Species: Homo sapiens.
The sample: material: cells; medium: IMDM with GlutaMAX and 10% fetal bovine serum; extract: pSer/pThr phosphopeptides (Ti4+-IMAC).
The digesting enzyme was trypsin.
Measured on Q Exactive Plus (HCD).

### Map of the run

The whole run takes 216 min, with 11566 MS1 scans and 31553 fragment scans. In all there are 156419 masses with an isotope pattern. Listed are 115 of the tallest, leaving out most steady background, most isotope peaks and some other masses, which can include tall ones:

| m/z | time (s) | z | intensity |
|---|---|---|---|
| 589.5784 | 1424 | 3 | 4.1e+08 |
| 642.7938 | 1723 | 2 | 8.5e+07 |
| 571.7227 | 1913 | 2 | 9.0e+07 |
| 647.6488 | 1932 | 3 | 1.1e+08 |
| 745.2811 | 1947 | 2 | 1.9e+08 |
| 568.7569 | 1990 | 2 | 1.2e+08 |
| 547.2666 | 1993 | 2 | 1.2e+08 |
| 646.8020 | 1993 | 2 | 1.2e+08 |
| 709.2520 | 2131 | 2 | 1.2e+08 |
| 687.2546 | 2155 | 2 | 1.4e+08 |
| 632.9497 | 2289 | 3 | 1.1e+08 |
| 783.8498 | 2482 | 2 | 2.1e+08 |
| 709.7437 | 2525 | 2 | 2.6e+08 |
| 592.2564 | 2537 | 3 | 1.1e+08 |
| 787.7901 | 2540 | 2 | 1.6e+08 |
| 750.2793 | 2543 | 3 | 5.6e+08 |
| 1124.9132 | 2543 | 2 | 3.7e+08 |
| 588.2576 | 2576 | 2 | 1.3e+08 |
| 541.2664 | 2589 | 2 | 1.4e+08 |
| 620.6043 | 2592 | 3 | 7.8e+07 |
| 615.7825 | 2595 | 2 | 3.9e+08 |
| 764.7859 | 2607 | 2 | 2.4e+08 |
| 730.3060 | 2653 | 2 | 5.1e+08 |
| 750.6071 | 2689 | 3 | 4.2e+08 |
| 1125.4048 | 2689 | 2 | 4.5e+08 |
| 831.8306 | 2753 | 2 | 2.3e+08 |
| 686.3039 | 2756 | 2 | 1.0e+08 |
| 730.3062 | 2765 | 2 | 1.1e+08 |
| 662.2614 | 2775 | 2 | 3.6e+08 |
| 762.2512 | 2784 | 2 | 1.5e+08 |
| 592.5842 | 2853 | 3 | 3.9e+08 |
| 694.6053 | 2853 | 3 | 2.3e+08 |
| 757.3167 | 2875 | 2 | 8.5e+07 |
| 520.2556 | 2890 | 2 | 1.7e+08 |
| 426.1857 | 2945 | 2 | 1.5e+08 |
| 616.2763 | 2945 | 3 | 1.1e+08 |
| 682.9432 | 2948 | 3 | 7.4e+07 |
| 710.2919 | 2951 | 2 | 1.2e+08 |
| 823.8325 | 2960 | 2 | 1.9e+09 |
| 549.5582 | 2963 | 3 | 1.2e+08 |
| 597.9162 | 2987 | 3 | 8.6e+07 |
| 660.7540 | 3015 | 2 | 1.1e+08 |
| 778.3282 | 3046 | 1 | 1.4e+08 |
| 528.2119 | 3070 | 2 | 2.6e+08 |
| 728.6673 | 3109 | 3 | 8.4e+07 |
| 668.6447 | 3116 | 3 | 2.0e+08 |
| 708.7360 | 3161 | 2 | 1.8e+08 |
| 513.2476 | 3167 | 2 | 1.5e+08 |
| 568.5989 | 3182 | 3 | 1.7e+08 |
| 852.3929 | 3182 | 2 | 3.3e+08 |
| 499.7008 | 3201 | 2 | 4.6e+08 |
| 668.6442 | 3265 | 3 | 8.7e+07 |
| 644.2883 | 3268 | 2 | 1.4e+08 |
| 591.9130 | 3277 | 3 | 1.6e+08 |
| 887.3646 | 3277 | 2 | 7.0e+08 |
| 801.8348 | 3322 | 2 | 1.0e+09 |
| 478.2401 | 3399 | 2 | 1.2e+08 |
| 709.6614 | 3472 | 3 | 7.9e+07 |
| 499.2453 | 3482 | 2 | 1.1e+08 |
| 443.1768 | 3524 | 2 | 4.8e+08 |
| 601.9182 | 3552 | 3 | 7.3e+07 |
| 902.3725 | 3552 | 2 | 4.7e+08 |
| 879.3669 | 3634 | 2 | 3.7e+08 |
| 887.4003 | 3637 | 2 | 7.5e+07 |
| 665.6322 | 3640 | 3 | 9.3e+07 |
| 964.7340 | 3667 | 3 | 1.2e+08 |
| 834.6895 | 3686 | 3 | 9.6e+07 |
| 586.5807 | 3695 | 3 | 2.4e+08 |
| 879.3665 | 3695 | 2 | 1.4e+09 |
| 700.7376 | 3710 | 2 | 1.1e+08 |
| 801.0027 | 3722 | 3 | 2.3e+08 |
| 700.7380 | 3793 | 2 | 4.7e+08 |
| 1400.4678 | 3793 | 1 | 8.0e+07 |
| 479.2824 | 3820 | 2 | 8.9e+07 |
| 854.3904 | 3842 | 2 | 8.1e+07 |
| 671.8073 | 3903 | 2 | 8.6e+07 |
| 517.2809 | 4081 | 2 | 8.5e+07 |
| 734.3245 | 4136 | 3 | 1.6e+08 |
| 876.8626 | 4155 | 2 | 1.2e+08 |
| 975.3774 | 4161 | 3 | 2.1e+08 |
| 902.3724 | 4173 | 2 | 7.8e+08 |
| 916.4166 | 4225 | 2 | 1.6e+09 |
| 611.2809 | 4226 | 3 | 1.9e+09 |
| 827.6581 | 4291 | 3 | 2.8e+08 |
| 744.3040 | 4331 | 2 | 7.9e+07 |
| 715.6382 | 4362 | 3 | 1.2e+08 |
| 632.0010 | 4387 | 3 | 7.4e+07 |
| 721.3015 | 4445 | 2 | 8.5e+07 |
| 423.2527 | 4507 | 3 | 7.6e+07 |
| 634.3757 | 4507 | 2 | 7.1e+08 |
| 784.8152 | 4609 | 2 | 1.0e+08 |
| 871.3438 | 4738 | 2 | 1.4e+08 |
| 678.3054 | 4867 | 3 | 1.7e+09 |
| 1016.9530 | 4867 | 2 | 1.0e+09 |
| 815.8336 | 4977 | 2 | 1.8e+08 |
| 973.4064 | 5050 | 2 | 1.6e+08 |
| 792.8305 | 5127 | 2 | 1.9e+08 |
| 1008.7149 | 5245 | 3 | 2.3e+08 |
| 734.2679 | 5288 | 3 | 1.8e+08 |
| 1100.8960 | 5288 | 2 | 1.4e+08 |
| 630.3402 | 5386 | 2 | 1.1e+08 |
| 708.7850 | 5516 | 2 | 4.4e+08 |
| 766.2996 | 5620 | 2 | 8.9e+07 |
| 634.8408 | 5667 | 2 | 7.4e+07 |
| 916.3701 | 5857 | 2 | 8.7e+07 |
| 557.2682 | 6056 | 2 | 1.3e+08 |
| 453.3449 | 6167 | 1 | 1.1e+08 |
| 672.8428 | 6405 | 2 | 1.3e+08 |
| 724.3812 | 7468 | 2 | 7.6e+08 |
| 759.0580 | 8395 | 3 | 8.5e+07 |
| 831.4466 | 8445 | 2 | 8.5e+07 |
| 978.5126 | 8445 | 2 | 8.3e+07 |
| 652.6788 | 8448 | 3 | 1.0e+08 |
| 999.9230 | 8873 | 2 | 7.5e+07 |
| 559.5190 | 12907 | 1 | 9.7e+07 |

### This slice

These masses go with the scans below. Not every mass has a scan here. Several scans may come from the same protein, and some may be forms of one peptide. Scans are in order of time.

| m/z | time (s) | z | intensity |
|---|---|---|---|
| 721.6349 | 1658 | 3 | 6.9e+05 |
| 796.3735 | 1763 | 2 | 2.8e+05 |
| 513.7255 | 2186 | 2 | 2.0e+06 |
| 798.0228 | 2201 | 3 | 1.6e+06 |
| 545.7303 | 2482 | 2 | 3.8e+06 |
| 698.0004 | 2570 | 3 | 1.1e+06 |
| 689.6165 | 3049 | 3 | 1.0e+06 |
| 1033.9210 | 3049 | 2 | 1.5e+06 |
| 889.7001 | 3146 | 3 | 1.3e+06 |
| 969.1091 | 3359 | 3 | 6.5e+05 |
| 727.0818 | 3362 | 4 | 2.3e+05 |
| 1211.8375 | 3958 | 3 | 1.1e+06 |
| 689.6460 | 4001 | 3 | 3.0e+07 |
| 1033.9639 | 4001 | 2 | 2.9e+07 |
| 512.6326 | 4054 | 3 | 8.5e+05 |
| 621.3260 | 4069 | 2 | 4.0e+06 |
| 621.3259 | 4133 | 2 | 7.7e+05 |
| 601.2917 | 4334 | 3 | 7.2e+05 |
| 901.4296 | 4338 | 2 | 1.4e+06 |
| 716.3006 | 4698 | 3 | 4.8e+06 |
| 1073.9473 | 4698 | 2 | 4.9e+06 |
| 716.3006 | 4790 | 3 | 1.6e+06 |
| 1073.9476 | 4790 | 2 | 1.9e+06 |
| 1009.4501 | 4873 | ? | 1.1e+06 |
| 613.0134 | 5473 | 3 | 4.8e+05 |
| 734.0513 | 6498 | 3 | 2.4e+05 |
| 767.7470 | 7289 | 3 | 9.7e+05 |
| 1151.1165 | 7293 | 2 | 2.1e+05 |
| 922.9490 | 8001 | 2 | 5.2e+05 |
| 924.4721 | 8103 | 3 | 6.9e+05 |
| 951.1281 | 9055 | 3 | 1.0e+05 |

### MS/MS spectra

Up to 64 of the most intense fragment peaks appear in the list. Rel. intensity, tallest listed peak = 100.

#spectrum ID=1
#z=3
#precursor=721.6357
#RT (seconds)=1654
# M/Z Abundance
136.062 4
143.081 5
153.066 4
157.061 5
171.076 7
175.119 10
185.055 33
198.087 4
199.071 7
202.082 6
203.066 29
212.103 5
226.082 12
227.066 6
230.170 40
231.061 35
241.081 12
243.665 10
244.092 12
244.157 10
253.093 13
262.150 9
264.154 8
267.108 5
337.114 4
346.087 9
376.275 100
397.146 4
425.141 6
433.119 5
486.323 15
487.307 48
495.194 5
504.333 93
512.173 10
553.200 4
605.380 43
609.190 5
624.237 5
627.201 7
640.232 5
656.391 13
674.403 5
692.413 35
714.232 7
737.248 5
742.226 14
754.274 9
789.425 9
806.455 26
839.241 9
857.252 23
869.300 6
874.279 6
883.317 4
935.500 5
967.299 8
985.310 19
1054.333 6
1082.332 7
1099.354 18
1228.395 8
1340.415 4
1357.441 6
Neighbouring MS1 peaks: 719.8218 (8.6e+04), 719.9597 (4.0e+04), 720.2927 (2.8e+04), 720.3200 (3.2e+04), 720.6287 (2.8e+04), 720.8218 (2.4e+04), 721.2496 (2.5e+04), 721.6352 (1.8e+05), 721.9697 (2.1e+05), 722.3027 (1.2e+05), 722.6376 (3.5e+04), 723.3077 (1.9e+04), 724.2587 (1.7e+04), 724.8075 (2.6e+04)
Possible peptides:
1. DDDSGDHDQNEENSTQK(+229.16) [strong]
Peak annotations:
202.082 → int(NS)
203.066 → a2
230.170 → intact tag
231.061 → b2
244.092 → int(DQ)
244.157 → y2-NH3^2
253.093 → int(DH)
346.087 → b3
376.275 → y1
397.146 → int(SGDH)
425.141 → int(GDHD)
433.119 → b4
486.323 → y2-H2O
487.307 → y2-NH3
495.194 → int(HDQN)
504.333 → y2
605.380 → y3
674.403 → y4-H2O
692.413 → y4
714.232 → a7
742.226 → b7
789.425 → y5-NH3
806.455 → y5
839.241 → b8-H2O
857.252 → b8
935.500 → y6
967.299 → b9-H2O
985.310 → b9
1082.332 → b10-NH3
1099.354 → b10
1228.395 → b11
1340.415 → b12-NH3
1357.441 → b12

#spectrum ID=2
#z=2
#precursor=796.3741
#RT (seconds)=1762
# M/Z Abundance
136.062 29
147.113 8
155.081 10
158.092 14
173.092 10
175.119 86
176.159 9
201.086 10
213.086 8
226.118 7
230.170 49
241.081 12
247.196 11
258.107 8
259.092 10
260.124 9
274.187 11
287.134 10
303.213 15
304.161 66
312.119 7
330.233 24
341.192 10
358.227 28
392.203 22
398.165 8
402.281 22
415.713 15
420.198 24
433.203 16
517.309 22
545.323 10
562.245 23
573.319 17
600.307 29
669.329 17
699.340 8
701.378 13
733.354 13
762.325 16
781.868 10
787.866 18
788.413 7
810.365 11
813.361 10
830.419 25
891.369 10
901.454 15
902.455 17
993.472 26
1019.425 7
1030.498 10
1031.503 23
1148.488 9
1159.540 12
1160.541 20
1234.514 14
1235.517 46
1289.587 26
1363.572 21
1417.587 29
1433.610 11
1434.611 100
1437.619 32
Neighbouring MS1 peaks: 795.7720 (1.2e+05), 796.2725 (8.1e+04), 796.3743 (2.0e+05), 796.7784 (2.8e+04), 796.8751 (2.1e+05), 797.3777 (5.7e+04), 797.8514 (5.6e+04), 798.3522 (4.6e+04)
Possible peptides:
1. (+229.16)-QSQQEAEEEER [very strong]
Peak annotations:
158.092 → y1-NH3
175.119 → y1
230.170 → intact tag
287.134 → y2-NH3
304.161 → y2
330.233 → a1
358.227 → b1
433.203 → y3
545.323 → a3
562.245 → y4
573.319 → b3
701.378 → b4
762.325 → y6
787.866 → parent-NH3^2
830.419 → b5
891.369 → y7
901.454 → b6
902.455 → b6 M+1
1019.425 → y8
1030.498 → b7
1159.540 → b8
1234.514 → y10

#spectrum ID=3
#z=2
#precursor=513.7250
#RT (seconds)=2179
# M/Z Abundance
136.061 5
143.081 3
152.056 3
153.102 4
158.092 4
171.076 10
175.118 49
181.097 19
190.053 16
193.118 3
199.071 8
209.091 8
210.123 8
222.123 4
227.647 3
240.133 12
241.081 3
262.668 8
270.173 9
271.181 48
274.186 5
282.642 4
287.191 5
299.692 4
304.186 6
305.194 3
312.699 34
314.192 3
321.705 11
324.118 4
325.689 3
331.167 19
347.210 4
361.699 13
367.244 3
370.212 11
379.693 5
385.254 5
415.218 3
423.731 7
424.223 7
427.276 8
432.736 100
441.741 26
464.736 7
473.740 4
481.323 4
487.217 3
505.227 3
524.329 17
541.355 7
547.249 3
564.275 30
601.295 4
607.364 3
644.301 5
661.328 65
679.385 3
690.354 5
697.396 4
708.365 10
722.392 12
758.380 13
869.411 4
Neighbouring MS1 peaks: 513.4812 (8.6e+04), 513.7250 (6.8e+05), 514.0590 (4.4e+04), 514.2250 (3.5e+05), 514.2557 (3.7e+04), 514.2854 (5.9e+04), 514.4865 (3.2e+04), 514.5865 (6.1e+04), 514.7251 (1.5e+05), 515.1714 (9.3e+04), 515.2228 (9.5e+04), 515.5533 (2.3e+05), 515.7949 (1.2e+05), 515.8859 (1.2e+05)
Possible peptides:
1. (+42.01)-M(+15.99)DT(+79.97)PLRR [weak]
Peak annotations:
158.092 → y1-NH3
175.118 → y1
190.053 → b1
241.081 → b2-CH4SO
262.668 → y4-NH3^2
271.181 → y4^2
312.699 → y5-H3PO4^2
314.192 → y2-NH3
367.244 → int(PLR)
370.212 → y6-H3PO4^2
427.276 → y3-NH3
464.736 → parent-H3PO4^2
524.329 → y4-NH3
541.355 → y4

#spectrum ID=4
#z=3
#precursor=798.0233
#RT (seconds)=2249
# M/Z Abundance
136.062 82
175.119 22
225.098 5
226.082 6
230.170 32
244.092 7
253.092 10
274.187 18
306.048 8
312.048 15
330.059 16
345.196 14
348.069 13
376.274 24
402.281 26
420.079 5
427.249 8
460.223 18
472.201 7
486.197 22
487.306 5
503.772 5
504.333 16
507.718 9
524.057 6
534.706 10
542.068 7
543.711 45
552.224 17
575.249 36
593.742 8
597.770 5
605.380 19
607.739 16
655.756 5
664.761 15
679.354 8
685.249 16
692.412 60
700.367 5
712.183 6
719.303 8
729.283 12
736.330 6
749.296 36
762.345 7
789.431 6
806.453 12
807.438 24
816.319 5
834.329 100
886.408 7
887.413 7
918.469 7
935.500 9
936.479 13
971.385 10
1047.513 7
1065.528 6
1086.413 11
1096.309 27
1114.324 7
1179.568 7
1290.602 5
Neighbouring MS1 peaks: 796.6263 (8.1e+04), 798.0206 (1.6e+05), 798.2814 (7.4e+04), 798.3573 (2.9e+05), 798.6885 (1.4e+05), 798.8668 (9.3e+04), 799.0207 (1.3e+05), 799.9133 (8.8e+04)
Relative to scan 1, this peptide measures about 229.16 Da heavier. Shared peaks include that scan's y1, y2, y3, y4, y5 and y6. Shifted by that mass: that scan's b2 to 460.223, b3 to 575.249, b7 to 971.385, b8 to 1086.413.
Possible peptides:
1. (+229.16)-DDDSGDHDQNEENSTQK(+229.16) [very strong]
Peak annotations:
225.098 → int(DH-CO)
230.170 → intact tag
244.092 → int(DQ)
253.092 → int(DH)
345.196 → b1
376.274 → y1
460.223 → b2
486.197 → b7^2
487.306 → y2-NH3
504.333 → y2
534.706 → b8-H2O^2
543.711 → b8^2
575.249 → b3
605.380 → y3
607.739 → b9^2
655.756 → b10-H2O^2
664.761 → b10^2
692.412 → y4
719.303 → b5
729.283 → b11^2
789.431 → y5-NH3
806.453 → y5
816.319 → b6-H2O
834.329 → b6
918.469 → y6-NH3
935.500 → y6
971.385 → b7
1047.513 → y7-NH3
1086.413 → b8

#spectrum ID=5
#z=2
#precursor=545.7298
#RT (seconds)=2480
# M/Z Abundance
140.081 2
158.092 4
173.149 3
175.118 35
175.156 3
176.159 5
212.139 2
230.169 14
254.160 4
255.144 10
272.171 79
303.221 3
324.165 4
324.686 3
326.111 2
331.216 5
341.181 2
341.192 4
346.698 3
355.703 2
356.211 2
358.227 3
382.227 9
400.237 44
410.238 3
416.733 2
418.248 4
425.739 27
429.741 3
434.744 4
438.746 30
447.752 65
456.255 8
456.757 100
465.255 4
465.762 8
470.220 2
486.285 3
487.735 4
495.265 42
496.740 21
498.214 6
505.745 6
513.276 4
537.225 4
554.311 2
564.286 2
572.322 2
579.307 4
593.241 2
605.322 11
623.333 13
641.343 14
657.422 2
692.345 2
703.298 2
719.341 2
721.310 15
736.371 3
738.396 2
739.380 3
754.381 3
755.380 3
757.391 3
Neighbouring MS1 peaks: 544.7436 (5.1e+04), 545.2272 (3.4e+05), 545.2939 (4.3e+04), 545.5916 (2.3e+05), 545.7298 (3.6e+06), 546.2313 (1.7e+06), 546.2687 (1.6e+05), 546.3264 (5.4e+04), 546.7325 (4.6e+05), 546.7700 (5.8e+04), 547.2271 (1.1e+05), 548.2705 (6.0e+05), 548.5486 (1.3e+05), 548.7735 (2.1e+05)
Possible peptides:
1. (+229.16)-TS(+79.97)PGS(+79.97)PR [very strong]
Peak annotations:
158.092 → y1-NH3
175.118 → y1
230.169 → intact tag
254.160 → y2-H2O
255.144 → y2-NH3
272.171 → y2
303.221 → a1
331.216 → b1
341.192 → y3-H3PO4
400.237 → b2-H3PO4
470.220 → a2
495.265 → y5-H3PO4
496.740 → parent-H3PO4^2
498.214 → b2
554.311 → b4-H3PO4
593.241 → y5
721.310 → b5-H3PO4

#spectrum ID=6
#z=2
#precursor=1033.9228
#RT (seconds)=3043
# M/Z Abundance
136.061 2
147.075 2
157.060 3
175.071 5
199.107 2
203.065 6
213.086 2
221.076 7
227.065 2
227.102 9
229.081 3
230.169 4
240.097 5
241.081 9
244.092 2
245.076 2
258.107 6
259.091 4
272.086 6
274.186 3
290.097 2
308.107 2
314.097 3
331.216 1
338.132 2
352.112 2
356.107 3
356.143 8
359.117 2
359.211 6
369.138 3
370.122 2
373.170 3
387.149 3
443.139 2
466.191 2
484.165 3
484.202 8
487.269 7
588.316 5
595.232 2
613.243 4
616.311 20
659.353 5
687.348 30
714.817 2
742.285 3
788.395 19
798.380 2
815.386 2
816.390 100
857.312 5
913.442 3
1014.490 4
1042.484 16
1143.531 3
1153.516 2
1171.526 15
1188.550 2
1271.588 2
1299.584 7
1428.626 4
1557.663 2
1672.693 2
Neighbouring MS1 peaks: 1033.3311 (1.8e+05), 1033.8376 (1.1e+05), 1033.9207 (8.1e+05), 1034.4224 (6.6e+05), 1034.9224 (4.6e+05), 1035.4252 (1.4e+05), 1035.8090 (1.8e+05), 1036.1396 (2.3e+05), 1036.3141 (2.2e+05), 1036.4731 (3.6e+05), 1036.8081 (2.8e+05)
Possible peptides:
1. (+229.16)-EQEAEPEEQEEDSSSD [very strong]
Peak annotations:
147.075 → int(SS-CO)
157.060 → int(SS-H2O)
175.071 → int(SS)
199.107 → int(EP-CO)
203.065 → y2-H2O
221.076 → y2
227.065 → int(ED-H2O)
227.102 → int(EP)
230.169 → intact tag
240.097 → int(QE-H2O)
241.081 → int(EE-H2O)
245.076 → int(ED)
258.107 → int(QE)
259.091 → int(EE)
290.097 → y3-H2O
308.107 → y3
331.216 → a1
338.132 → int(EPE-H2O)
356.143 → int(EPE)
359.211 → b1
369.138 → int(EEQ-H2O)
387.149 → int(EEQ)
484.202 → int(PEEQ)
487.269 → b2
588.316 → a3
613.243 → int(PEEQE)
616.311 → b3
659.353 → a4
687.348 → b4
742.285 → int(PEEQEE)
788.395 → a5
798.380 → b5-H2O
816.390 → b5
913.442 → b6
1014.490 → a7
1042.484 → b7
1143.531 → a8
1153.516 → b8-H2O
1171.526 → b8
1271.588 → a9
1299.584 → b9
1428.626 → b10
1557.663 → b11
1672.693 → b12

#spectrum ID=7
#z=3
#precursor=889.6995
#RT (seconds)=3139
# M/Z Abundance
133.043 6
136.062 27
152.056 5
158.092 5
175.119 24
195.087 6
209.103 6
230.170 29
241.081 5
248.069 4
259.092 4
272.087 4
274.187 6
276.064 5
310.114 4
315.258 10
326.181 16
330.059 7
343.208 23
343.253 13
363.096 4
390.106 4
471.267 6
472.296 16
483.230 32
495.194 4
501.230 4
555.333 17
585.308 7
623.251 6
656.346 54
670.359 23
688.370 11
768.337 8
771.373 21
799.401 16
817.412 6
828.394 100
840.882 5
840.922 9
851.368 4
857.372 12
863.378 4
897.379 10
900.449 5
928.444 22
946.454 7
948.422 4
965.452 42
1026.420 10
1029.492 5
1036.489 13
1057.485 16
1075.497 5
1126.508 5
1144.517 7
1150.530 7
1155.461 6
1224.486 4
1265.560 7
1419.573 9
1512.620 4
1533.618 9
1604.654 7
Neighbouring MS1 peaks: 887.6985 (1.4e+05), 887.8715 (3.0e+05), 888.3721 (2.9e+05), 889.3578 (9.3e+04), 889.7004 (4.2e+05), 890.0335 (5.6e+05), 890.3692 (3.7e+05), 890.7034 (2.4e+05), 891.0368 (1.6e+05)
Possible peptides:
1. (+229.16)-IET(+79.97)DEEESC(+57.02)DNAHGDANQPAR [very strong]
Peak annotations:
133.043 → Imm-C(cam)
158.092 → y1-NH3
175.119 → y1
195.087 → int(HG)
209.103 → int(AH)
230.170 → intact tag
241.081 → int(EE-H2O)
248.069 → int(SC(+57.02))
259.092 → int(EE)
276.064 → int(C(+57.02)D)
310.114 → int(HGD)
315.258 → a1
326.181 → y3-NH3
343.208 → y3
343.253 → b1
363.096 → int(SC(+57.02)D)
390.106 → int(C(+57.02)DN)
471.267 → y4
472.296 → b2
483.230 → y9^2
555.333 → b3-H3PO4
585.308 → y5
656.346 → y6
670.359 → b4-H3PO4
768.337 → b4
771.373 → y7
799.401 → b5-H3PO4
828.394 → y8
897.379 → b5
928.444 → b6-H3PO4
948.422 → y9-NH3
965.452 → y9
1026.420 → b6
1036.489 → y10
1057.485 → b7-H3PO4
1144.517 → b8-H3PO4
1150.530 → y11
1155.461 → b7
1224.486 → b8-H2O
1265.560 → y12
1419.573 → b10-H3PO4
1512.620 → y14
1533.618 → b11-H3PO4
1604.654 → b12-H3PO4

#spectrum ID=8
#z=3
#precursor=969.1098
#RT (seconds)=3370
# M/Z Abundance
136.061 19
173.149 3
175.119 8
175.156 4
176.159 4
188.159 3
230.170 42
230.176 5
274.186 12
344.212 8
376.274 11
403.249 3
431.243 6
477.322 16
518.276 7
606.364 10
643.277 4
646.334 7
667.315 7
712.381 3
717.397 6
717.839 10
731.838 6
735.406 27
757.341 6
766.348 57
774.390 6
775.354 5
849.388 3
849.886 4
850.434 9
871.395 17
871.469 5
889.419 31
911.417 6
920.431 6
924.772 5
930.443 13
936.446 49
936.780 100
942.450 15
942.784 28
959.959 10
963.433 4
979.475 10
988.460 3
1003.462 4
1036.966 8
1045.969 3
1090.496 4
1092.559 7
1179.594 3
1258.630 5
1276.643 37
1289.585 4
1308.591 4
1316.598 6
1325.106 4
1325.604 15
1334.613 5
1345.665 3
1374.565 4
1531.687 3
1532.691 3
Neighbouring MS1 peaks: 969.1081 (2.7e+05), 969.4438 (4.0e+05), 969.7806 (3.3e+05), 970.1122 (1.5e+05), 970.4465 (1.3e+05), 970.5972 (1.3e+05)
Possible peptides:
1. (+229.16)-NSSQQDNSSRES(+79.97)PSLEDEETK(+229.16) [very strong]
Peak annotations:
230.170 → intact tag
344.212 → b1
376.274 → y1
403.249 → a2
431.243 → b2
477.322 → y2
518.276 → b3
606.364 → y3
646.334 → b4
667.315 → b10^2
717.397 → y4-H2O
731.838 → b11^2
735.406 → y4
766.348 → b12-H3PO4^2
774.390 → b5
850.434 → y5
889.419 → b6
936.446 → parent-H3PO4^3
936.780 → parent-H3PO4^3 M+1
959.959 → y15-H3PO4^2
963.433 → parent-NH3^3
979.475 → y6
1003.462 → b7
1036.966 → b17-H3PO4^2
1090.496 → b8
1092.559 → y7
1179.594 → y8
1258.630 → y9-H2O
1276.643 → y9
1316.598 → b10-NH3
1345.665 → y10-H3PO4
1531.687 → b12-H3PO4
1532.691 → b12-H3PO4 M+1

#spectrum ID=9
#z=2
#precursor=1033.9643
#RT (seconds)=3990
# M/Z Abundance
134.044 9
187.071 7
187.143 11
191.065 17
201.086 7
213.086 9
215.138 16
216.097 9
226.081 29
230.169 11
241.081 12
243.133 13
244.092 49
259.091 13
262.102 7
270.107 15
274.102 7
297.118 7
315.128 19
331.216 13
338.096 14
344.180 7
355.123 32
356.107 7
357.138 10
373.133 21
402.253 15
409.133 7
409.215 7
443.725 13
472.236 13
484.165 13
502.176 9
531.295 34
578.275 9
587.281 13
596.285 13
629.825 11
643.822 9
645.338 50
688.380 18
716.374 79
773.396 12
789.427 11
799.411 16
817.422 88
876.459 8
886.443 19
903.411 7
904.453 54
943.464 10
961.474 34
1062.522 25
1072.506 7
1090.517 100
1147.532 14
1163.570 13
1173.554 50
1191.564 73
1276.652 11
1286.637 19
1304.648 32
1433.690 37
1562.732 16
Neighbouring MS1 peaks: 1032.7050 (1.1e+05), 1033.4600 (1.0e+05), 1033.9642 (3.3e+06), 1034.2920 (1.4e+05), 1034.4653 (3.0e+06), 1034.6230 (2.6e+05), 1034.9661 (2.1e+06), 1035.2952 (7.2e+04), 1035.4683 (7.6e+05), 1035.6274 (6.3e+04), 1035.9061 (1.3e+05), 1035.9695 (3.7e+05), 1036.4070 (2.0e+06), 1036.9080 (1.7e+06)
Possible peptides:
1. (+229.16)-TAENATSGETLEENEAGD [very strong]
Peak annotations:
134.044 → y1
187.071 → int(GE)
187.143 → int(TL-CO)
191.065 → y2
201.086 → int(AE)
215.138 → int(TL)
230.169 → intact tag
241.081 → int(EE-H2O)
243.133 → int(LE)
244.092 → y3-H2O
259.091 → int(EE)
262.102 → y3
274.102 → int(SGE)
297.118 → int(AEN-H2O)
315.128 → int(AEN)
331.216 → b1
344.180 → int(ETL)
373.133 → y4-H2O
402.253 → b2
502.176 → int(EENE)
531.295 → b3
645.338 → b4
688.380 → a5
716.374 → b5
789.427 → a6
799.411 → b6-H2O
817.422 → b6
876.459 → a7
886.443 → b7-H2O
904.453 → b7
943.464 → b8-H2O
961.474 → b8
1062.522 → a9
1072.506 → b9-H2O
1090.517 → b9
1163.570 → a10
1173.554 → b10-H2O
1191.564 → b10
1276.652 → a11
1286.637 → b11-H2O
1304.648 → b11
1433.690 → b12
1562.732 → b13

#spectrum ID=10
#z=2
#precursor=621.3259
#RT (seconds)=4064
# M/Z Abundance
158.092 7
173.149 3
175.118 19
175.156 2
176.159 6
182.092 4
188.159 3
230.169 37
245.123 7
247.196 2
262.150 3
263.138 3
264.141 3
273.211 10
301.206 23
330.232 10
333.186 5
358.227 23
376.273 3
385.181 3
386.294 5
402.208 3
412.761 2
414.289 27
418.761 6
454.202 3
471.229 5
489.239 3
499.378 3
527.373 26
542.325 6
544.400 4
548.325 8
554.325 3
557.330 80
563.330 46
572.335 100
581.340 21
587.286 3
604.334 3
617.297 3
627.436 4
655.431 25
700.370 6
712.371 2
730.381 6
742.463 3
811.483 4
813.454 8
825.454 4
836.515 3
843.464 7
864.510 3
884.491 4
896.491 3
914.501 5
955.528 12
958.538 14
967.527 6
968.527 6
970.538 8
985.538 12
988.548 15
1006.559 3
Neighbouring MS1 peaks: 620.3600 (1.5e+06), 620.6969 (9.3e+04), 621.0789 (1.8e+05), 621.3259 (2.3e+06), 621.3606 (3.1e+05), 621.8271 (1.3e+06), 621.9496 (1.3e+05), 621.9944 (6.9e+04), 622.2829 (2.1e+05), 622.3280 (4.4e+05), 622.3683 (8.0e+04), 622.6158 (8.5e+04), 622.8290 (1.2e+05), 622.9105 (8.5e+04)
Possible peptides:
1. (+229.16)-ALLQSS(+79.97)ASR [very strong]
Peak annotations:
158.092 → y1-NH3
175.118 → y1
230.169 → intact tag
245.123 → y2-NH3
262.150 → y2
273.211 → a1
301.206 → b1
333.186 → y3
386.294 → a2
402.208 → y4-H3PO4
414.289 → b2
471.229 → y8^2
489.239 → y5-H3PO4
499.378 → a3
527.373 → b3
572.335 → parent-H3PO4^2
617.297 → y6-H3PO4
627.436 → a4
655.431 → b4
730.381 → y7-H3PO4
742.463 → b5
811.483 → b6-H3PO4
843.464 → y8-H3PO4

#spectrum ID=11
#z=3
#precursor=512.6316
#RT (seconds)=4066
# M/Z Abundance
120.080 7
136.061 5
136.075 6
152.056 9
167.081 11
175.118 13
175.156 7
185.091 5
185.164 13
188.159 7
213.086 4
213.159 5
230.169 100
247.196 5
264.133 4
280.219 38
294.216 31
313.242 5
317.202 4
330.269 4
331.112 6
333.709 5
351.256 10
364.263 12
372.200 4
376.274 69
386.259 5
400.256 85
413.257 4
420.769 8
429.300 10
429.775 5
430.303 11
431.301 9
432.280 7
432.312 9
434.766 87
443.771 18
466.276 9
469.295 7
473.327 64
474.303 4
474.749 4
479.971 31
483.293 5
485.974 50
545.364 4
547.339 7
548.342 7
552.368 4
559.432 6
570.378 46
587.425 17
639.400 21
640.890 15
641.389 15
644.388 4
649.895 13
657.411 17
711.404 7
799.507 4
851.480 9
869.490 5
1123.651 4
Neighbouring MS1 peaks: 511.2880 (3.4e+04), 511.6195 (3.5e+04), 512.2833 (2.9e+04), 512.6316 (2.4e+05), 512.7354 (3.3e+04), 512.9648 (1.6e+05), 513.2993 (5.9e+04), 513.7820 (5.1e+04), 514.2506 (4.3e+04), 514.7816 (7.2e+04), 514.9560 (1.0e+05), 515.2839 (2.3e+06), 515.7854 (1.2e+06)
Possible peptides:
1. (+229.16)-K(+229.16)PDS(+79.97)PPK(+229.16) [very strong]
Peak annotations:
185.091 → int(PD-CO)
213.086 → int(PD)
230.169 → intact tag
294.216 → b1^2
376.274 → y1
400.256 → b3^2
434.766 → b4-H3PO4^2
473.327 → y2
474.749 → b4-H2O^2
479.971 → parent-H3PO4^3
483.293 → b5-H3PO4^2
552.368 → y3-H2O
559.432 → a1
570.378 → y3
587.425 → b1
639.400 → y4-H3PO4
799.507 → b3
851.480 → y6-H3PO4

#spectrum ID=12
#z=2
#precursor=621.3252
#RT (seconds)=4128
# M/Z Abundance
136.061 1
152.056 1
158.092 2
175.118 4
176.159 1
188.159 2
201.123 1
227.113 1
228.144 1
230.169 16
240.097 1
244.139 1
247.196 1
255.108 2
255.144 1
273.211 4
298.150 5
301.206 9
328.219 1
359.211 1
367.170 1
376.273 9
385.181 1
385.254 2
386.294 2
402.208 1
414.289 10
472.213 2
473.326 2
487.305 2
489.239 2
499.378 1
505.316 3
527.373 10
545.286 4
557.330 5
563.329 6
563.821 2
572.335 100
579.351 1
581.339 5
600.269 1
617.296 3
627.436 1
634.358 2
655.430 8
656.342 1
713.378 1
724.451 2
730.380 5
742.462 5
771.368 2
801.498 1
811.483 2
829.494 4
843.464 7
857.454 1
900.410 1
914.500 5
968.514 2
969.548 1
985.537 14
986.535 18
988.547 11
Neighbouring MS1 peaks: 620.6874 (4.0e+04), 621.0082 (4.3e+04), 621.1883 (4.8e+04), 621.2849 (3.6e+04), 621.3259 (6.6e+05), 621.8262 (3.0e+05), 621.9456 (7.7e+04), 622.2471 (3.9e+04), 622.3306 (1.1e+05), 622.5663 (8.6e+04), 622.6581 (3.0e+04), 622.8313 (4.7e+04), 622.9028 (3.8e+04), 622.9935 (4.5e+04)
Same precursor as scan 10. A modification may sit on another residue here, which would move the fragments between the two sites. Shared peaks include scan 10's b1, b2, b3, b4, b5 and y1.
Possible peptides:
1. (+229.16)-ALLQSSAS(+79.97)R [strong]
2. (+229.16)-ALLQSS(+79.97)ASR [very weak]
Peak annotations (best match):
158.092 → y1-NH3
175.118 → y1
230.169 → intact tag
244.139 → y2-H3PO4
273.211 → a1
301.206 → b1
386.294 → a2
402.208 → y4-H3PO4
414.289 → b2
489.239 → y5-H3PO4
499.378 → a3
527.373 → b3
572.335 → parent-H3PO4^2
617.296 → y6-H3PO4
627.436 → a4
655.430 → b4
724.451 → b5-H2O
730.380 → y7-H3PO4
742.462 → b5
801.498 → a6
811.483 → b6-H2O
829.494 → b6
843.464 → y8-H3PO4
969.548 → b8-H3PO4

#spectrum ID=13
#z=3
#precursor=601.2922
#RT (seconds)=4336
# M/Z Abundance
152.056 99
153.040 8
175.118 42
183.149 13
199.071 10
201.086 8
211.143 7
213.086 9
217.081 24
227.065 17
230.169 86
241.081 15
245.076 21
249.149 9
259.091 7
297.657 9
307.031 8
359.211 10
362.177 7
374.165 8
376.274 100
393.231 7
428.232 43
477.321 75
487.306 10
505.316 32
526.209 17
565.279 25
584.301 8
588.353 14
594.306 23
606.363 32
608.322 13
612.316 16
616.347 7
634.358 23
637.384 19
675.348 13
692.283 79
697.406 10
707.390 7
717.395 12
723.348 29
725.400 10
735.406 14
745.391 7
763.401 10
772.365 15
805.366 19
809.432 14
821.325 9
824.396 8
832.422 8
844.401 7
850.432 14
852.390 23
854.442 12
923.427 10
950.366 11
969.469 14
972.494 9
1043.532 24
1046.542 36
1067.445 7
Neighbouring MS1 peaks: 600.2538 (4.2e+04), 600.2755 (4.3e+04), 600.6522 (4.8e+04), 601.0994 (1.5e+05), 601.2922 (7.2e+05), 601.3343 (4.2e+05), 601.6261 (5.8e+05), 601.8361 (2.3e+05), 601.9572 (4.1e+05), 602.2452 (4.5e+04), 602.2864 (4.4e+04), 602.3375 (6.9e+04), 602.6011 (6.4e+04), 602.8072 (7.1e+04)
Compared with scan 8, the neutral mass is about 1103.45 Da lighter. Shared peaks include scan 8's y1, y2, y3, y4 and y5.
Possible peptides:
1. (+229.16)-ES(+79.97)PSLEDEETK(+229.16) [strong]
Peak annotations:
230.169 → intact tag
359.211 → b1
376.274 → y1
428.232 → b2-H3PO4
477.321 → y2
526.209 → b2
588.353 → y3-H2O
606.363 → y3
612.316 → b4-H3PO4
692.283 → b4-H2O
717.395 → y4-H2O
725.400 → b5-H3PO4
735.406 → y4
805.366 → b5-H2O
832.422 → y5-H2O
850.432 → y5
854.442 → b6-H3PO4
969.469 → b7-H3PO4
1067.445 → b7

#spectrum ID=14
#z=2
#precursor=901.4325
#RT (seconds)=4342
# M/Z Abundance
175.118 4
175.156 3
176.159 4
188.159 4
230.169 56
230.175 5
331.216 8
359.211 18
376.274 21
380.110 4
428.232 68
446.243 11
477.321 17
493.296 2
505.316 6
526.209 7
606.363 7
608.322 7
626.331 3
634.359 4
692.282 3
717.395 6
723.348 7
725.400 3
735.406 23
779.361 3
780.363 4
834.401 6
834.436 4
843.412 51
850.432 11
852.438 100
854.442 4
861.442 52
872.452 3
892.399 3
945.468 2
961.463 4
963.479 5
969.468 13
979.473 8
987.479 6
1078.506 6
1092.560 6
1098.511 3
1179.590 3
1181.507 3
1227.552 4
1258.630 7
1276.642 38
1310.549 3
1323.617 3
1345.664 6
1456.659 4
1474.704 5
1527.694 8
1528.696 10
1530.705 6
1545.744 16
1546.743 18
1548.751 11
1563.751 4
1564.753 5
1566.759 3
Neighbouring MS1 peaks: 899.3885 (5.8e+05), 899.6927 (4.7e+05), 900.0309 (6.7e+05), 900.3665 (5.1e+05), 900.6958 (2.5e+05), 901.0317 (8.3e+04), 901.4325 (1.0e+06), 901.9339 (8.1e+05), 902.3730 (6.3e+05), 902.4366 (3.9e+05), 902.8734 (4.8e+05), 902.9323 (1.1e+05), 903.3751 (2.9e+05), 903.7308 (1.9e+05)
The same neutral mass as scan 13, at another charge and at about the same time. Shared peaks include that scan's b1, b2, y1, y2, y3, y4 and y5.
Possible peptides:
1. (+229.16)-ES(+79.97)PSLEDEETK(+229.16) [very strong]
Peak annotations:
230.169 → intact tag
331.216 → a1
359.211 → b1
376.274 → y1
428.232 → b2-H3PO4
477.321 → y2
526.209 → b2
606.363 → y3
692.282 → b4-H2O
717.395 → y4-H2O
725.400 → b5-H3PO4
735.406 → y4
850.432 → y5
852.438 → parent-H3PO4^2
854.442 → b6-H3PO4
961.463 → y6-H2O
969.468 → b7-H3PO4
979.473 → y6
1092.560 → y7
1098.511 → b8-H3PO4
1179.590 → y8
1227.552 → b9-H3PO4
1258.630 → y9-H2O
1276.642 → y9
1345.664 → y10-H3PO4

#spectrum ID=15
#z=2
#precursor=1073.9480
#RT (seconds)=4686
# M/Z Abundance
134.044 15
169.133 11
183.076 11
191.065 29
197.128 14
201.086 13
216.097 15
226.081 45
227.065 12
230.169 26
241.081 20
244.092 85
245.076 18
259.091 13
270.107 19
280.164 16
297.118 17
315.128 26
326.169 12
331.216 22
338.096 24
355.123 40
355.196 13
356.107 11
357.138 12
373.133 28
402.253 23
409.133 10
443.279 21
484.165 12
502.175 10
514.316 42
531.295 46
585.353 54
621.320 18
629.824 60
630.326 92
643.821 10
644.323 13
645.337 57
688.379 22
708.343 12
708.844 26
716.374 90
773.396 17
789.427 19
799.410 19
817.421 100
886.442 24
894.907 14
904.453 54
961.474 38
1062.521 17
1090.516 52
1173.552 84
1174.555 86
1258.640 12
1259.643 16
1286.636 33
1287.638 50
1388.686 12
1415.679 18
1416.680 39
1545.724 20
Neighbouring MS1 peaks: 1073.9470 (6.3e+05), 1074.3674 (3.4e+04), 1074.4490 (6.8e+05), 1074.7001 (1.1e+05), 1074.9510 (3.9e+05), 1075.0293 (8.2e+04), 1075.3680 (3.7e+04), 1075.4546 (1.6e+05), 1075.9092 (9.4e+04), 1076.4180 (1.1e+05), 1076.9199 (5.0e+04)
Relative to scan 9, this peptide measures about 79.97 Da heavier. Recurring here: that scan's b4, b5, b6, b7, b8, b9, y1 and y2.
Possible peptides:
1. (+229.16)-TAENATSGET(+79.97)LEENEAGD [very strong]
Peak annotations:
134.044 → y1
183.076 → int(AE-H2O)
191.065 → y2
201.086 → int(AE)
230.169 → intact tag
241.081 → int(EE-H2O)
244.092 → y3-H2O
259.091 → int(EE)
297.118 → int(AEN-H2O)
315.128 → int(AEN)
331.216 → b1
373.133 → y4-H2O
402.253 → b2
502.175 → int(EENE)
531.295 → b3
645.337 → b4
688.379 → a5
716.374 → b5
789.427 → a6
799.410 → b6-H2O
817.421 → b6
886.442 → b7-H2O
904.453 → b7
961.474 → b8
1062.521 → a9
1090.516 → b9
1173.552 → b10-H3PO4
1174.555 → b10-H3PO4 M+1
1286.636 → b11-H3PO4
1287.638 → b11-H3PO4 M+1
1415.679 → b12-H3PO4

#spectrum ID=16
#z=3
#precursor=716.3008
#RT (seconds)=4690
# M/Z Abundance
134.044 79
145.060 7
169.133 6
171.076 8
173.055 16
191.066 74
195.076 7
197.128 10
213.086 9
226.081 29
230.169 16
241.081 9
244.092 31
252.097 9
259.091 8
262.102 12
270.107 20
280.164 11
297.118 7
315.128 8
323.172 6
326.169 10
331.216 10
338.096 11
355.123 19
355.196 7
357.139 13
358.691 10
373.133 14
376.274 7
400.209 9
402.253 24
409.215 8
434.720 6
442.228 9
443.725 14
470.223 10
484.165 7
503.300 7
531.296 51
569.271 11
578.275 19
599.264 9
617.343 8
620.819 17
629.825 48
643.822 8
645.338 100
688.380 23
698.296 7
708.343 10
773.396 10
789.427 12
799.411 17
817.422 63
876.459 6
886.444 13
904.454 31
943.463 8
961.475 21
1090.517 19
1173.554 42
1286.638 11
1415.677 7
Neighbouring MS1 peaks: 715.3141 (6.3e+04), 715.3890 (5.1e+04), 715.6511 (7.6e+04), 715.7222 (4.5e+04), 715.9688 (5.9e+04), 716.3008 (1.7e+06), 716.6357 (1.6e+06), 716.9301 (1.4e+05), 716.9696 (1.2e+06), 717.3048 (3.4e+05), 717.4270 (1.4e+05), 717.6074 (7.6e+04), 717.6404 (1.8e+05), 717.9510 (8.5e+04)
Same neutral mass as scan 15, in a different charge state and at about the same time. The peaks in common include scan 15's b3, b4, b6, b7, b8, b9, y1 and y2.
Possible peptides:
1. (+229.16)-TAENATSGET(+79.97)LEENEAGD [very strong]
Peak annotations:
134.044 → y1
145.060 → int(SG)
173.055 → y2-H2O
191.066 → y2
230.169 → intact tag
241.081 → int(EE-H2O)
244.092 → y3-H2O
259.091 → int(EE)
262.102 → y3
297.118 → int(AEN-H2O)
315.128 → int(AEN)
331.216 → b1
373.133 → y4-H2O
402.253 → b2
503.300 → a3
531.296 → b3
617.343 → a4
645.338 → b4
789.427 → a6
799.411 → b6-H2O
817.422 → b6
876.459 → a7
886.444 → b7-H2O
904.454 → b7
943.463 → b8-H2O
961.475 → b8
1090.517 → b9
1173.554 → b10-H3PO4
1286.638 → b11-H3PO4
1415.677 → b12-H3PO4

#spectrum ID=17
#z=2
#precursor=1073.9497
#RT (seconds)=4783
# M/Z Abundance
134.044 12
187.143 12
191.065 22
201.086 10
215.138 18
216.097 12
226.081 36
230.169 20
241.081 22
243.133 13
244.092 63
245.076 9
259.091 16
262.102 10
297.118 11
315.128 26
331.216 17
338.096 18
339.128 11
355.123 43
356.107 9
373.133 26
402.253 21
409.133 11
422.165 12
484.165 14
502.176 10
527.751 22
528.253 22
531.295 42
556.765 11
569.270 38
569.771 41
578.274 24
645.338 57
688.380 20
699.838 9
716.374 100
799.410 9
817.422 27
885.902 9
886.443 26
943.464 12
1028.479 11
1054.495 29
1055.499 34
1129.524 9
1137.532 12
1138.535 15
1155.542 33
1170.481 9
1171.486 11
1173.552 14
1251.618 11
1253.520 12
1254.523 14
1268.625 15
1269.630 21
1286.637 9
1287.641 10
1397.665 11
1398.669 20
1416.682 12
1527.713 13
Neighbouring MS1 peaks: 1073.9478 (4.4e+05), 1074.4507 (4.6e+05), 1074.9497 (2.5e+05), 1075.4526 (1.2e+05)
The same precursor as scan 15, but 2 min later. A modification may sit on another residue here, which would move the fragments between the two sites. Shared peaks include that scan's b1, b2, b3, b4, b5, b6, y1 and y2.
Possible peptides:
1. (+229.16)-TAENATS(+79.97)GETLEENEAGD [very strong]
Peak annotations:
134.044 → y1
191.065 → y2
230.169 → intact tag
244.092 → y3-H2O
262.102 → y3
297.118 → int(AEN-H2O)
315.128 → int(AEN)
331.216 → b1
373.133 → y4-H2O
402.253 → b2
502.176 → int(EENE)
531.295 → b3
645.338 → b4
688.380 → a5
716.374 → b5
799.410 → b6-H2O
817.422 → b6
886.443 → b7-H3PO4
943.464 → b8-H3PO4
1170.481 → b9
1171.486 → b9 M+1
1173.552 → b10-H3PO4
1253.520 → b10-H2O
1254.523 → b10-H2O M+1
1286.637 → b11-H3PO4
1287.641 → b11-H3PO4 M+1

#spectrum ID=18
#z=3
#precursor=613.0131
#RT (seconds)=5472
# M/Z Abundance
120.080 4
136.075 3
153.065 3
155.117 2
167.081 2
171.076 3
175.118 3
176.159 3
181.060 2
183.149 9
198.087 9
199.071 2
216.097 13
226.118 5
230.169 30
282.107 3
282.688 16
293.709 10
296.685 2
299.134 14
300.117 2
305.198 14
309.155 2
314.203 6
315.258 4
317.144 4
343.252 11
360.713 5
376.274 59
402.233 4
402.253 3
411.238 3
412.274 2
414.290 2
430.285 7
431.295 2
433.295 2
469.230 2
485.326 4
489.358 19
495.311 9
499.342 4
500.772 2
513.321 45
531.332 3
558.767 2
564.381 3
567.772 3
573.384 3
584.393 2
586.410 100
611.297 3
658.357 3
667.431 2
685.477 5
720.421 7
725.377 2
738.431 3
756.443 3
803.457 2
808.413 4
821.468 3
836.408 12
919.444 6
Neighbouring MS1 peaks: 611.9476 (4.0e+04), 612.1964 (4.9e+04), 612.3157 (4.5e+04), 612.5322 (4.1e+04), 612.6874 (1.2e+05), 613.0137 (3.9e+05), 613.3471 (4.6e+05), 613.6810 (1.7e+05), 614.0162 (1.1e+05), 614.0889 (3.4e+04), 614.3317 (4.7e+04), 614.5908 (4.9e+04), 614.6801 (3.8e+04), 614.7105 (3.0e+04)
Possible peptides:
1. (+229.16)-IST(+79.97)PQTNTVPIK(+229.16) [strong]
Peak annotations:
198.087 → int(TN-H2O)
216.097 → int(TN)
226.118 → int(PQ)
230.169 → intact tag
293.709 → y3^2
299.134 → int(TNT-H2O)
315.258 → a1
317.144 → int(TNT)
343.252 → b1
376.274 → y1
412.274 → b2-H2O
430.285 → b2
489.358 → y2
513.321 → b3-H3PO4
586.410 → y3
611.297 → b3
685.477 → y4
738.431 → b5-H3PO4
808.413 → a5
836.408 → b5
919.444 → b6-H2O

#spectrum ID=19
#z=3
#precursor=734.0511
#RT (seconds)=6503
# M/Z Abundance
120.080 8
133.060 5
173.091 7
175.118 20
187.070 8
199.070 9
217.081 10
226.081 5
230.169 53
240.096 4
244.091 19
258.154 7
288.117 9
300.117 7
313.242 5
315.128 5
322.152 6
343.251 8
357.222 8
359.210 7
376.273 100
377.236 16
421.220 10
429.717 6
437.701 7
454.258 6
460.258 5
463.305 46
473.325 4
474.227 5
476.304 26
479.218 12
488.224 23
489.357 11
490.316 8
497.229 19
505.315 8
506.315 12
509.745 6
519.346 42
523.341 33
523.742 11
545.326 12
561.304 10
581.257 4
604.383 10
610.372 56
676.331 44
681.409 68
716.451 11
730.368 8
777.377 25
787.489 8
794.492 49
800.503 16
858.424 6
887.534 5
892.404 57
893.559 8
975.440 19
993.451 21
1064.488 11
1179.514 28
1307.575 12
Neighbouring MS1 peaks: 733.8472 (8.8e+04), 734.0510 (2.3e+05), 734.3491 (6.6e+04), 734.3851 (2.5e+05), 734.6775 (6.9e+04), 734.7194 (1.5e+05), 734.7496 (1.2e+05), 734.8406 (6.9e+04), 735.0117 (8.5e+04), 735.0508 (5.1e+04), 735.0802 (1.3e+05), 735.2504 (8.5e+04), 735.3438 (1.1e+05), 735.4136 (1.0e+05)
Possible peptides:
1. (+229.16)-ETTDTDTADQVIASFK(+229.16) [very strong]
Peak annotations:
120.080 → Imm-F
173.091 → int(TA)
187.070 → int(AD)
199.070 → int(TD-H2O)
217.081 → int(TD)
230.169 → intact tag
244.091 → int(DQ)
288.117 → int(DTA)
315.128 → int(ADQ)
359.210 → b1
376.273 → y1
460.258 → b2
506.315 → y2-NH3
523.341 → y2
561.304 → b3
610.372 → y3
676.331 → b4
681.409 → y4
777.377 → b5
794.492 → y5
892.404 → b6
893.559 → y6
975.440 → b7-H2O
993.451 → b7
1064.488 → b8
1179.514 → b9
1307.575 → b10

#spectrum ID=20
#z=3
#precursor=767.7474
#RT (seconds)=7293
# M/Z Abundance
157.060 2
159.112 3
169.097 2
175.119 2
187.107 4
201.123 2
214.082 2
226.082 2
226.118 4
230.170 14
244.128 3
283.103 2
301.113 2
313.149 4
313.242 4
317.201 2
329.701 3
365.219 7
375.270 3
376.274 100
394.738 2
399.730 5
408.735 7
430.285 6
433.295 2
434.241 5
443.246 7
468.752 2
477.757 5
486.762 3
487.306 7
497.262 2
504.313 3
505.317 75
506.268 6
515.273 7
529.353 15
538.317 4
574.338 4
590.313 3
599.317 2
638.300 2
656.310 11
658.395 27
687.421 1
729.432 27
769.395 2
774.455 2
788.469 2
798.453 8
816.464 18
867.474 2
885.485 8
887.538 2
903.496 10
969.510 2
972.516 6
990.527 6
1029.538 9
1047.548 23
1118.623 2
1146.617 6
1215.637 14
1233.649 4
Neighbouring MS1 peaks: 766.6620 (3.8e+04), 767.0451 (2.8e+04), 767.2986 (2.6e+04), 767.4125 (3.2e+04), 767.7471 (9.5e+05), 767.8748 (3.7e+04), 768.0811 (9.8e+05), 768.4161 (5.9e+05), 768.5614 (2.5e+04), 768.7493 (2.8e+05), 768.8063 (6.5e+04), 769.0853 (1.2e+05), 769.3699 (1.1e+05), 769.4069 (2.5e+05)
Possible peptides:
1. (+229.16)-SLVEASSSGVSVLSLC(+47.98)EK(+229.16) [strong]
Peak annotations:
159.112 → int(VS-CO)
169.097 → int(VS-H2O)
187.107 → int(VS)
201.123 → int(LS)
226.118 → int(SGV-H2O)
230.170 → intact tag
244.128 → int(SGV)
317.201 → b1
376.274 → y1
430.285 → b2
487.306 → y2-H2O
505.317 → y2
529.353 → b3
638.300 → y3-H2O
656.310 → y3
658.395 → b4
729.432 → b5
769.395 → y4
788.469 → a6
798.453 → b6-H2O
816.464 → b6
885.485 → b7-H2O
903.496 → b7
969.510 → y6
972.516 → b8-H2O
990.527 → b8
1029.538 → b9-H2O
1047.548 → b9
1118.623 → a10
1146.617 → b10
1215.637 → b11-H2O
1233.649 → b11

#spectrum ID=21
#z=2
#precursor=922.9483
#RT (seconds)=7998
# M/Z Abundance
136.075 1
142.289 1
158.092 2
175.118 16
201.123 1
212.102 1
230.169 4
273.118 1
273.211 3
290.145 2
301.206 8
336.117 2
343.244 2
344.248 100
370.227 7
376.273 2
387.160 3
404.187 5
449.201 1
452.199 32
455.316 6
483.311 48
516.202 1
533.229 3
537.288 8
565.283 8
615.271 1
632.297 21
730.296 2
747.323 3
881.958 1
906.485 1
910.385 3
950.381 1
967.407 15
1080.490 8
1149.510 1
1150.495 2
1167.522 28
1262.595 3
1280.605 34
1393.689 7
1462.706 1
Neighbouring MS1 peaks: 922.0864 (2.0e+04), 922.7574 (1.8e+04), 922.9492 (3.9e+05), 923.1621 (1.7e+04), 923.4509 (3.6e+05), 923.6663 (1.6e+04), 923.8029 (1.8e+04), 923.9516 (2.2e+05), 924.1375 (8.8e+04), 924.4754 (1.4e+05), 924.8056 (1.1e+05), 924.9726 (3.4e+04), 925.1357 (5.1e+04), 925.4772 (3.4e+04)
Possible peptides:
1. (+229.16)-AC(+47.98)LISLGYDVENDR [strong]
Peak annotations:
136.075 → Imm-Y
158.092 → y1-NH3
175.118 → y1
201.123 → int(IS)
230.169 → intact tag
273.118 → y2-NH3
273.211 → a1
290.145 → y2
301.206 → b1
336.117 → int(GYD)
387.160 → y3-NH3
404.187 → y3
449.201 → int(LGYD)
452.199 → b2
516.202 → y4-NH3
533.229 → y4
537.288 → a3
565.283 → b3
615.271 → y5-NH3
632.297 → y5
730.296 → y6-NH3
747.323 → y6
910.385 → y7
950.381 → y8-NH3
967.407 → y8
1080.490 → y9
1149.510 → y10-H2O
1150.495 → y10-NH3
1167.522 → y10
1262.595 → y11-H2O
1280.605 → y11
1393.689 → y12

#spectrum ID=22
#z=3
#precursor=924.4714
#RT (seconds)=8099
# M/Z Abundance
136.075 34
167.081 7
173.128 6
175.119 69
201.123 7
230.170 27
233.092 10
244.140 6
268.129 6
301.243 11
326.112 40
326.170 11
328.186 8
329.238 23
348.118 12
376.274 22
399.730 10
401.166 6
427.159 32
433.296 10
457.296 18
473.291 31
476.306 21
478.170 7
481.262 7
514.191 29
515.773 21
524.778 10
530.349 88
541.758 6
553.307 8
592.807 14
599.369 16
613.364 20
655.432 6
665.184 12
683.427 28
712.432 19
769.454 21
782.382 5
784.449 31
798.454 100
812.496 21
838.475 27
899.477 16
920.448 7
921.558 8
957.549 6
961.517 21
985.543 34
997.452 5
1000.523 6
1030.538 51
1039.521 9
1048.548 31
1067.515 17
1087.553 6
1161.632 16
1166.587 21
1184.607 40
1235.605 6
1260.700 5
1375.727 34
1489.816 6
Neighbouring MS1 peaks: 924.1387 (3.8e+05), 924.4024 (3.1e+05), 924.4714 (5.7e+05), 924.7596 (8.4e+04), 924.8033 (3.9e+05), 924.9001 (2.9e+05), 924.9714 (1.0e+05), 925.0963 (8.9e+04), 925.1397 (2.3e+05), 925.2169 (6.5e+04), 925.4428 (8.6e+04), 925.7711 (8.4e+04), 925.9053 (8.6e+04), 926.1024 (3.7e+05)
Possible peptides:
1. (+229.16)-VGSPLDYSLVDLPSTN(+0.98)GQS(+79.97)PGK(+229.16) with an M+1 precursor [strong]
Peak annotations:
136.075 → Imm-Y
173.128 → int(SL-CO)
201.123 → int(SL)
230.170 → intact tag
301.243 → a1
326.170 → int(PLD)
328.186 → int(LVD)
329.238 → b1
376.274 → y1
401.166 → int(PSTN(+0.98))
433.296 → y2
473.291 → b3
530.349 → y3
592.807 → y10-H3PO4^2
599.369 → y4-H3PO4
655.432 → a5
683.427 → b5
784.449 → y6-H3PO4
798.454 → b6
899.477 → y7-H3PO4
961.517 → b7
997.452 → y7
1000.523 → y8-H3PO4
1030.538 → b8-H2O
1048.548 → b8
1087.553 → y9-H3PO4
1161.632 → b9
1184.607 → y10-H3PO4
1260.700 → b10
1375.727 → b11

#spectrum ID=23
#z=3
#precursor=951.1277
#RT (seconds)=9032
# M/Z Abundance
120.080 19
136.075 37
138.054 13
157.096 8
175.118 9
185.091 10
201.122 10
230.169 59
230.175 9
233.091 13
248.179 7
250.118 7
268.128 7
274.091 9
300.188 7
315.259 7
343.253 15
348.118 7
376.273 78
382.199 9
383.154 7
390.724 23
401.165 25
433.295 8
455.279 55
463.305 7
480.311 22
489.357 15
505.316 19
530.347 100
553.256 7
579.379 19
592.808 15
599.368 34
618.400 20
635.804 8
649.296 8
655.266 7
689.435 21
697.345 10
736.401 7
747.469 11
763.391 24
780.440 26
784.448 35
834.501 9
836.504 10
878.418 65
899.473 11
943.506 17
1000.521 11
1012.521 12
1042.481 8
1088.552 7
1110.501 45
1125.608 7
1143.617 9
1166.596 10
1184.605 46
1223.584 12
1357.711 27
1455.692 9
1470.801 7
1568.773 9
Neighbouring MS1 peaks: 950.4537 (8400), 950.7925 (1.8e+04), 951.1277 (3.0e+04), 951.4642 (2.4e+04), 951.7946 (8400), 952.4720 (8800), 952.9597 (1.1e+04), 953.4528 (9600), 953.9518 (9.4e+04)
Possible peptides:
1. (+229.16)-VGS(+79.97)PLDYSLVDLPSTN(+0.98)GQS(+79.97)PGK(+229.16) with an M+1 precursor [strong]
Peak annotations:
136.075 → Imm-Y
157.096 → int(PS-CO)
185.091 → int(PS)
201.122 → int(SL)
230.169 → intact tag
300.188 → y4-H3PO4^2
376.273 → y1
401.165 → int(PSTN(+0.98))
433.295 → y2
455.279 → b3-H3PO4
530.347 → y3
553.256 → b3
592.808 → y10-H3PO4^2
599.368 → y4-H3PO4
697.345 → y4
763.391 → b5
780.440 → b6-H3PO4
784.448 → y6-H3PO4
878.418 → b6
899.473 → y7-H3PO4
943.506 → b7-H3PO4
1000.521 → y8-H3PO4
1110.501 → b8-H2O
1143.617 → b9-H3PO4
1184.605 → y10-H3PO4
1223.584 → b9-H2O
1357.711 → b11-H3PO4
1455.692 → b11
1470.801 → b12-H3PO4
1568.773 → b12

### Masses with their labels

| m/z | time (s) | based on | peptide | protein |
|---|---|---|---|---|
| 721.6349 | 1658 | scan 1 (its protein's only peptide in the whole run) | DDDSGDHDQNEENSTQK(+229.16) | EIF4E2 (rests on one peptide) |
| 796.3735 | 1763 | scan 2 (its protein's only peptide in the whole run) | (+229.16)-QSQQEAEEEER | UTP3 (rests on one peptide) |
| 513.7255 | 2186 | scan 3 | (+42.01)-M(+15.99)DT(+79.97)PLRR (uncertain) | CCDC86, if the peptide is right |
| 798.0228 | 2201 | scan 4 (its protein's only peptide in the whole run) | (+229.16)-DDDSGDHDQNEENSTQK(+229.16) | EIF4E2 (rests on one peptide) |
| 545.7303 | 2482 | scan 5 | (+229.16)-TS(+79.97)PGS(+79.97)PR | CCDC86 (or a close relative) |
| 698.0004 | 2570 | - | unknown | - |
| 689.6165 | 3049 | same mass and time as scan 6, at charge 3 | (+229.16)-EQEAEPEEQEEDSSSD | MFAP1 |
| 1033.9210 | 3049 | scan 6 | (+229.16)-EQEAEPEEQEEDSSSD | MFAP1 |
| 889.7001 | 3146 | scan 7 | (+229.16)-IET(+79.97)DEEESC(+57.02)DNAHGDANQPAR | RSF1 |
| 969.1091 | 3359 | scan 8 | (+229.16)-NSSQQDNSSRES(+79.97)PSLEDEETK(+229.16) | RSF1 |
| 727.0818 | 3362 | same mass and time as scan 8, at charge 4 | (+229.16)-NSSQQDNSSRES(+79.97)PSLEDEETK(+229.16) | RSF1 |
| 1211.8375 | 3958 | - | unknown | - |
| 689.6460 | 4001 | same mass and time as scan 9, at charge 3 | (+229.16)-TAENATSGETLEENEAGD | PA2G4 |
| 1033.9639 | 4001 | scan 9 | (+229.16)-TAENATSGETLEENEAGD | PA2G4 |
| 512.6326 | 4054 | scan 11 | (+229.16)-K(+229.16)PDS(+79.97)PPK(+229.16) | RSF1 |
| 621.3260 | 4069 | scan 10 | (+229.16)-ALLQSS(+79.97)ASR | PA2G4 |
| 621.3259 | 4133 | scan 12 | (+229.16)-ALLQSSAS(+79.97)R (site uncertain) | PA2G4 |
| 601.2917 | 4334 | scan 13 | (+229.16)-ES(+79.97)PSLEDEETK(+229.16) | RSF1 |
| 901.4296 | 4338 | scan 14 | (+229.16)-ES(+79.97)PSLEDEETK(+229.16) | RSF1 |
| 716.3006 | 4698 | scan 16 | (+229.16)-TAENATSGET(+79.97)LEENEAGD | PA2G4 |
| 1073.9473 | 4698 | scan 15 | (+229.16)-TAENATSGET(+79.97)LEENEAGD | PA2G4 |
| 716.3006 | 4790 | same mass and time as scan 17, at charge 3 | (+229.16)-TAENATS(+79.97)GETLEENEAGD | PA2G4 |
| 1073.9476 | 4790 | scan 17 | (+229.16)-TAENATS(+79.97)GETLEENEAGD | PA2G4 |
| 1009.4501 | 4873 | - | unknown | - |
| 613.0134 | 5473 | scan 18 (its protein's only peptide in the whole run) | (+229.16)-IST(+79.97)PQTNTVPIK(+229.16) | WAC (rests on one peptide) |
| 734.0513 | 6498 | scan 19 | (+229.16)-ETTDTDTADQVIASFK(+229.16) | ACTN4 |
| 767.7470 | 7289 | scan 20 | (+229.16)-SLVEASSSGVSVLSLC(+47.98)EK(+229.16) | PA2G4 |
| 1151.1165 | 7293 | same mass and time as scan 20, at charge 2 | (+229.16)-SLVEASSSGVSVLSLC(+47.98)EK(+229.16) | PA2G4 |
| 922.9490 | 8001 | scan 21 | (+229.16)-AC(+47.98)LISLGYDVENDR | ACTN4 |
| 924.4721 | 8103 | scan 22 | (+229.16)-VGSPLDYSLVDLPSTN(+0.98)GQS(+79.97)PGK(+229.16) with an M+1 precursor | RSF1 |
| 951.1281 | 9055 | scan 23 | (+229.16)-VGS(+79.97)PLDYSLVDLPSTN(+0.98)GQS(+79.97)PGK(+229.16) with an M+1 precursor | RSF1 |

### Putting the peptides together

- Scans 7, 8, 11, 13, 14, 22 and 23: 5 peptides of Remodeling and spacing factor 1 (RSF1, Q96T23). These scans cover residues 216-236, 745-751, 1303-1323 and 1357-1378 of its 1441 residues.
- Scans 9, 10, 12, 15, 16, 17 and 20: 3 peptides of Proliferation-associated protein 2G4 (PA2G4, Q9UQ80). These scans cover residues 34-51, 356-364 and 377-394 of its 394 residues.
- Scans 19 and 21: 2 peptides of Alpha-actinin-4 (ACTN4, O43707). These scans cover residues 792-805 and 838-853 of its 911 residues.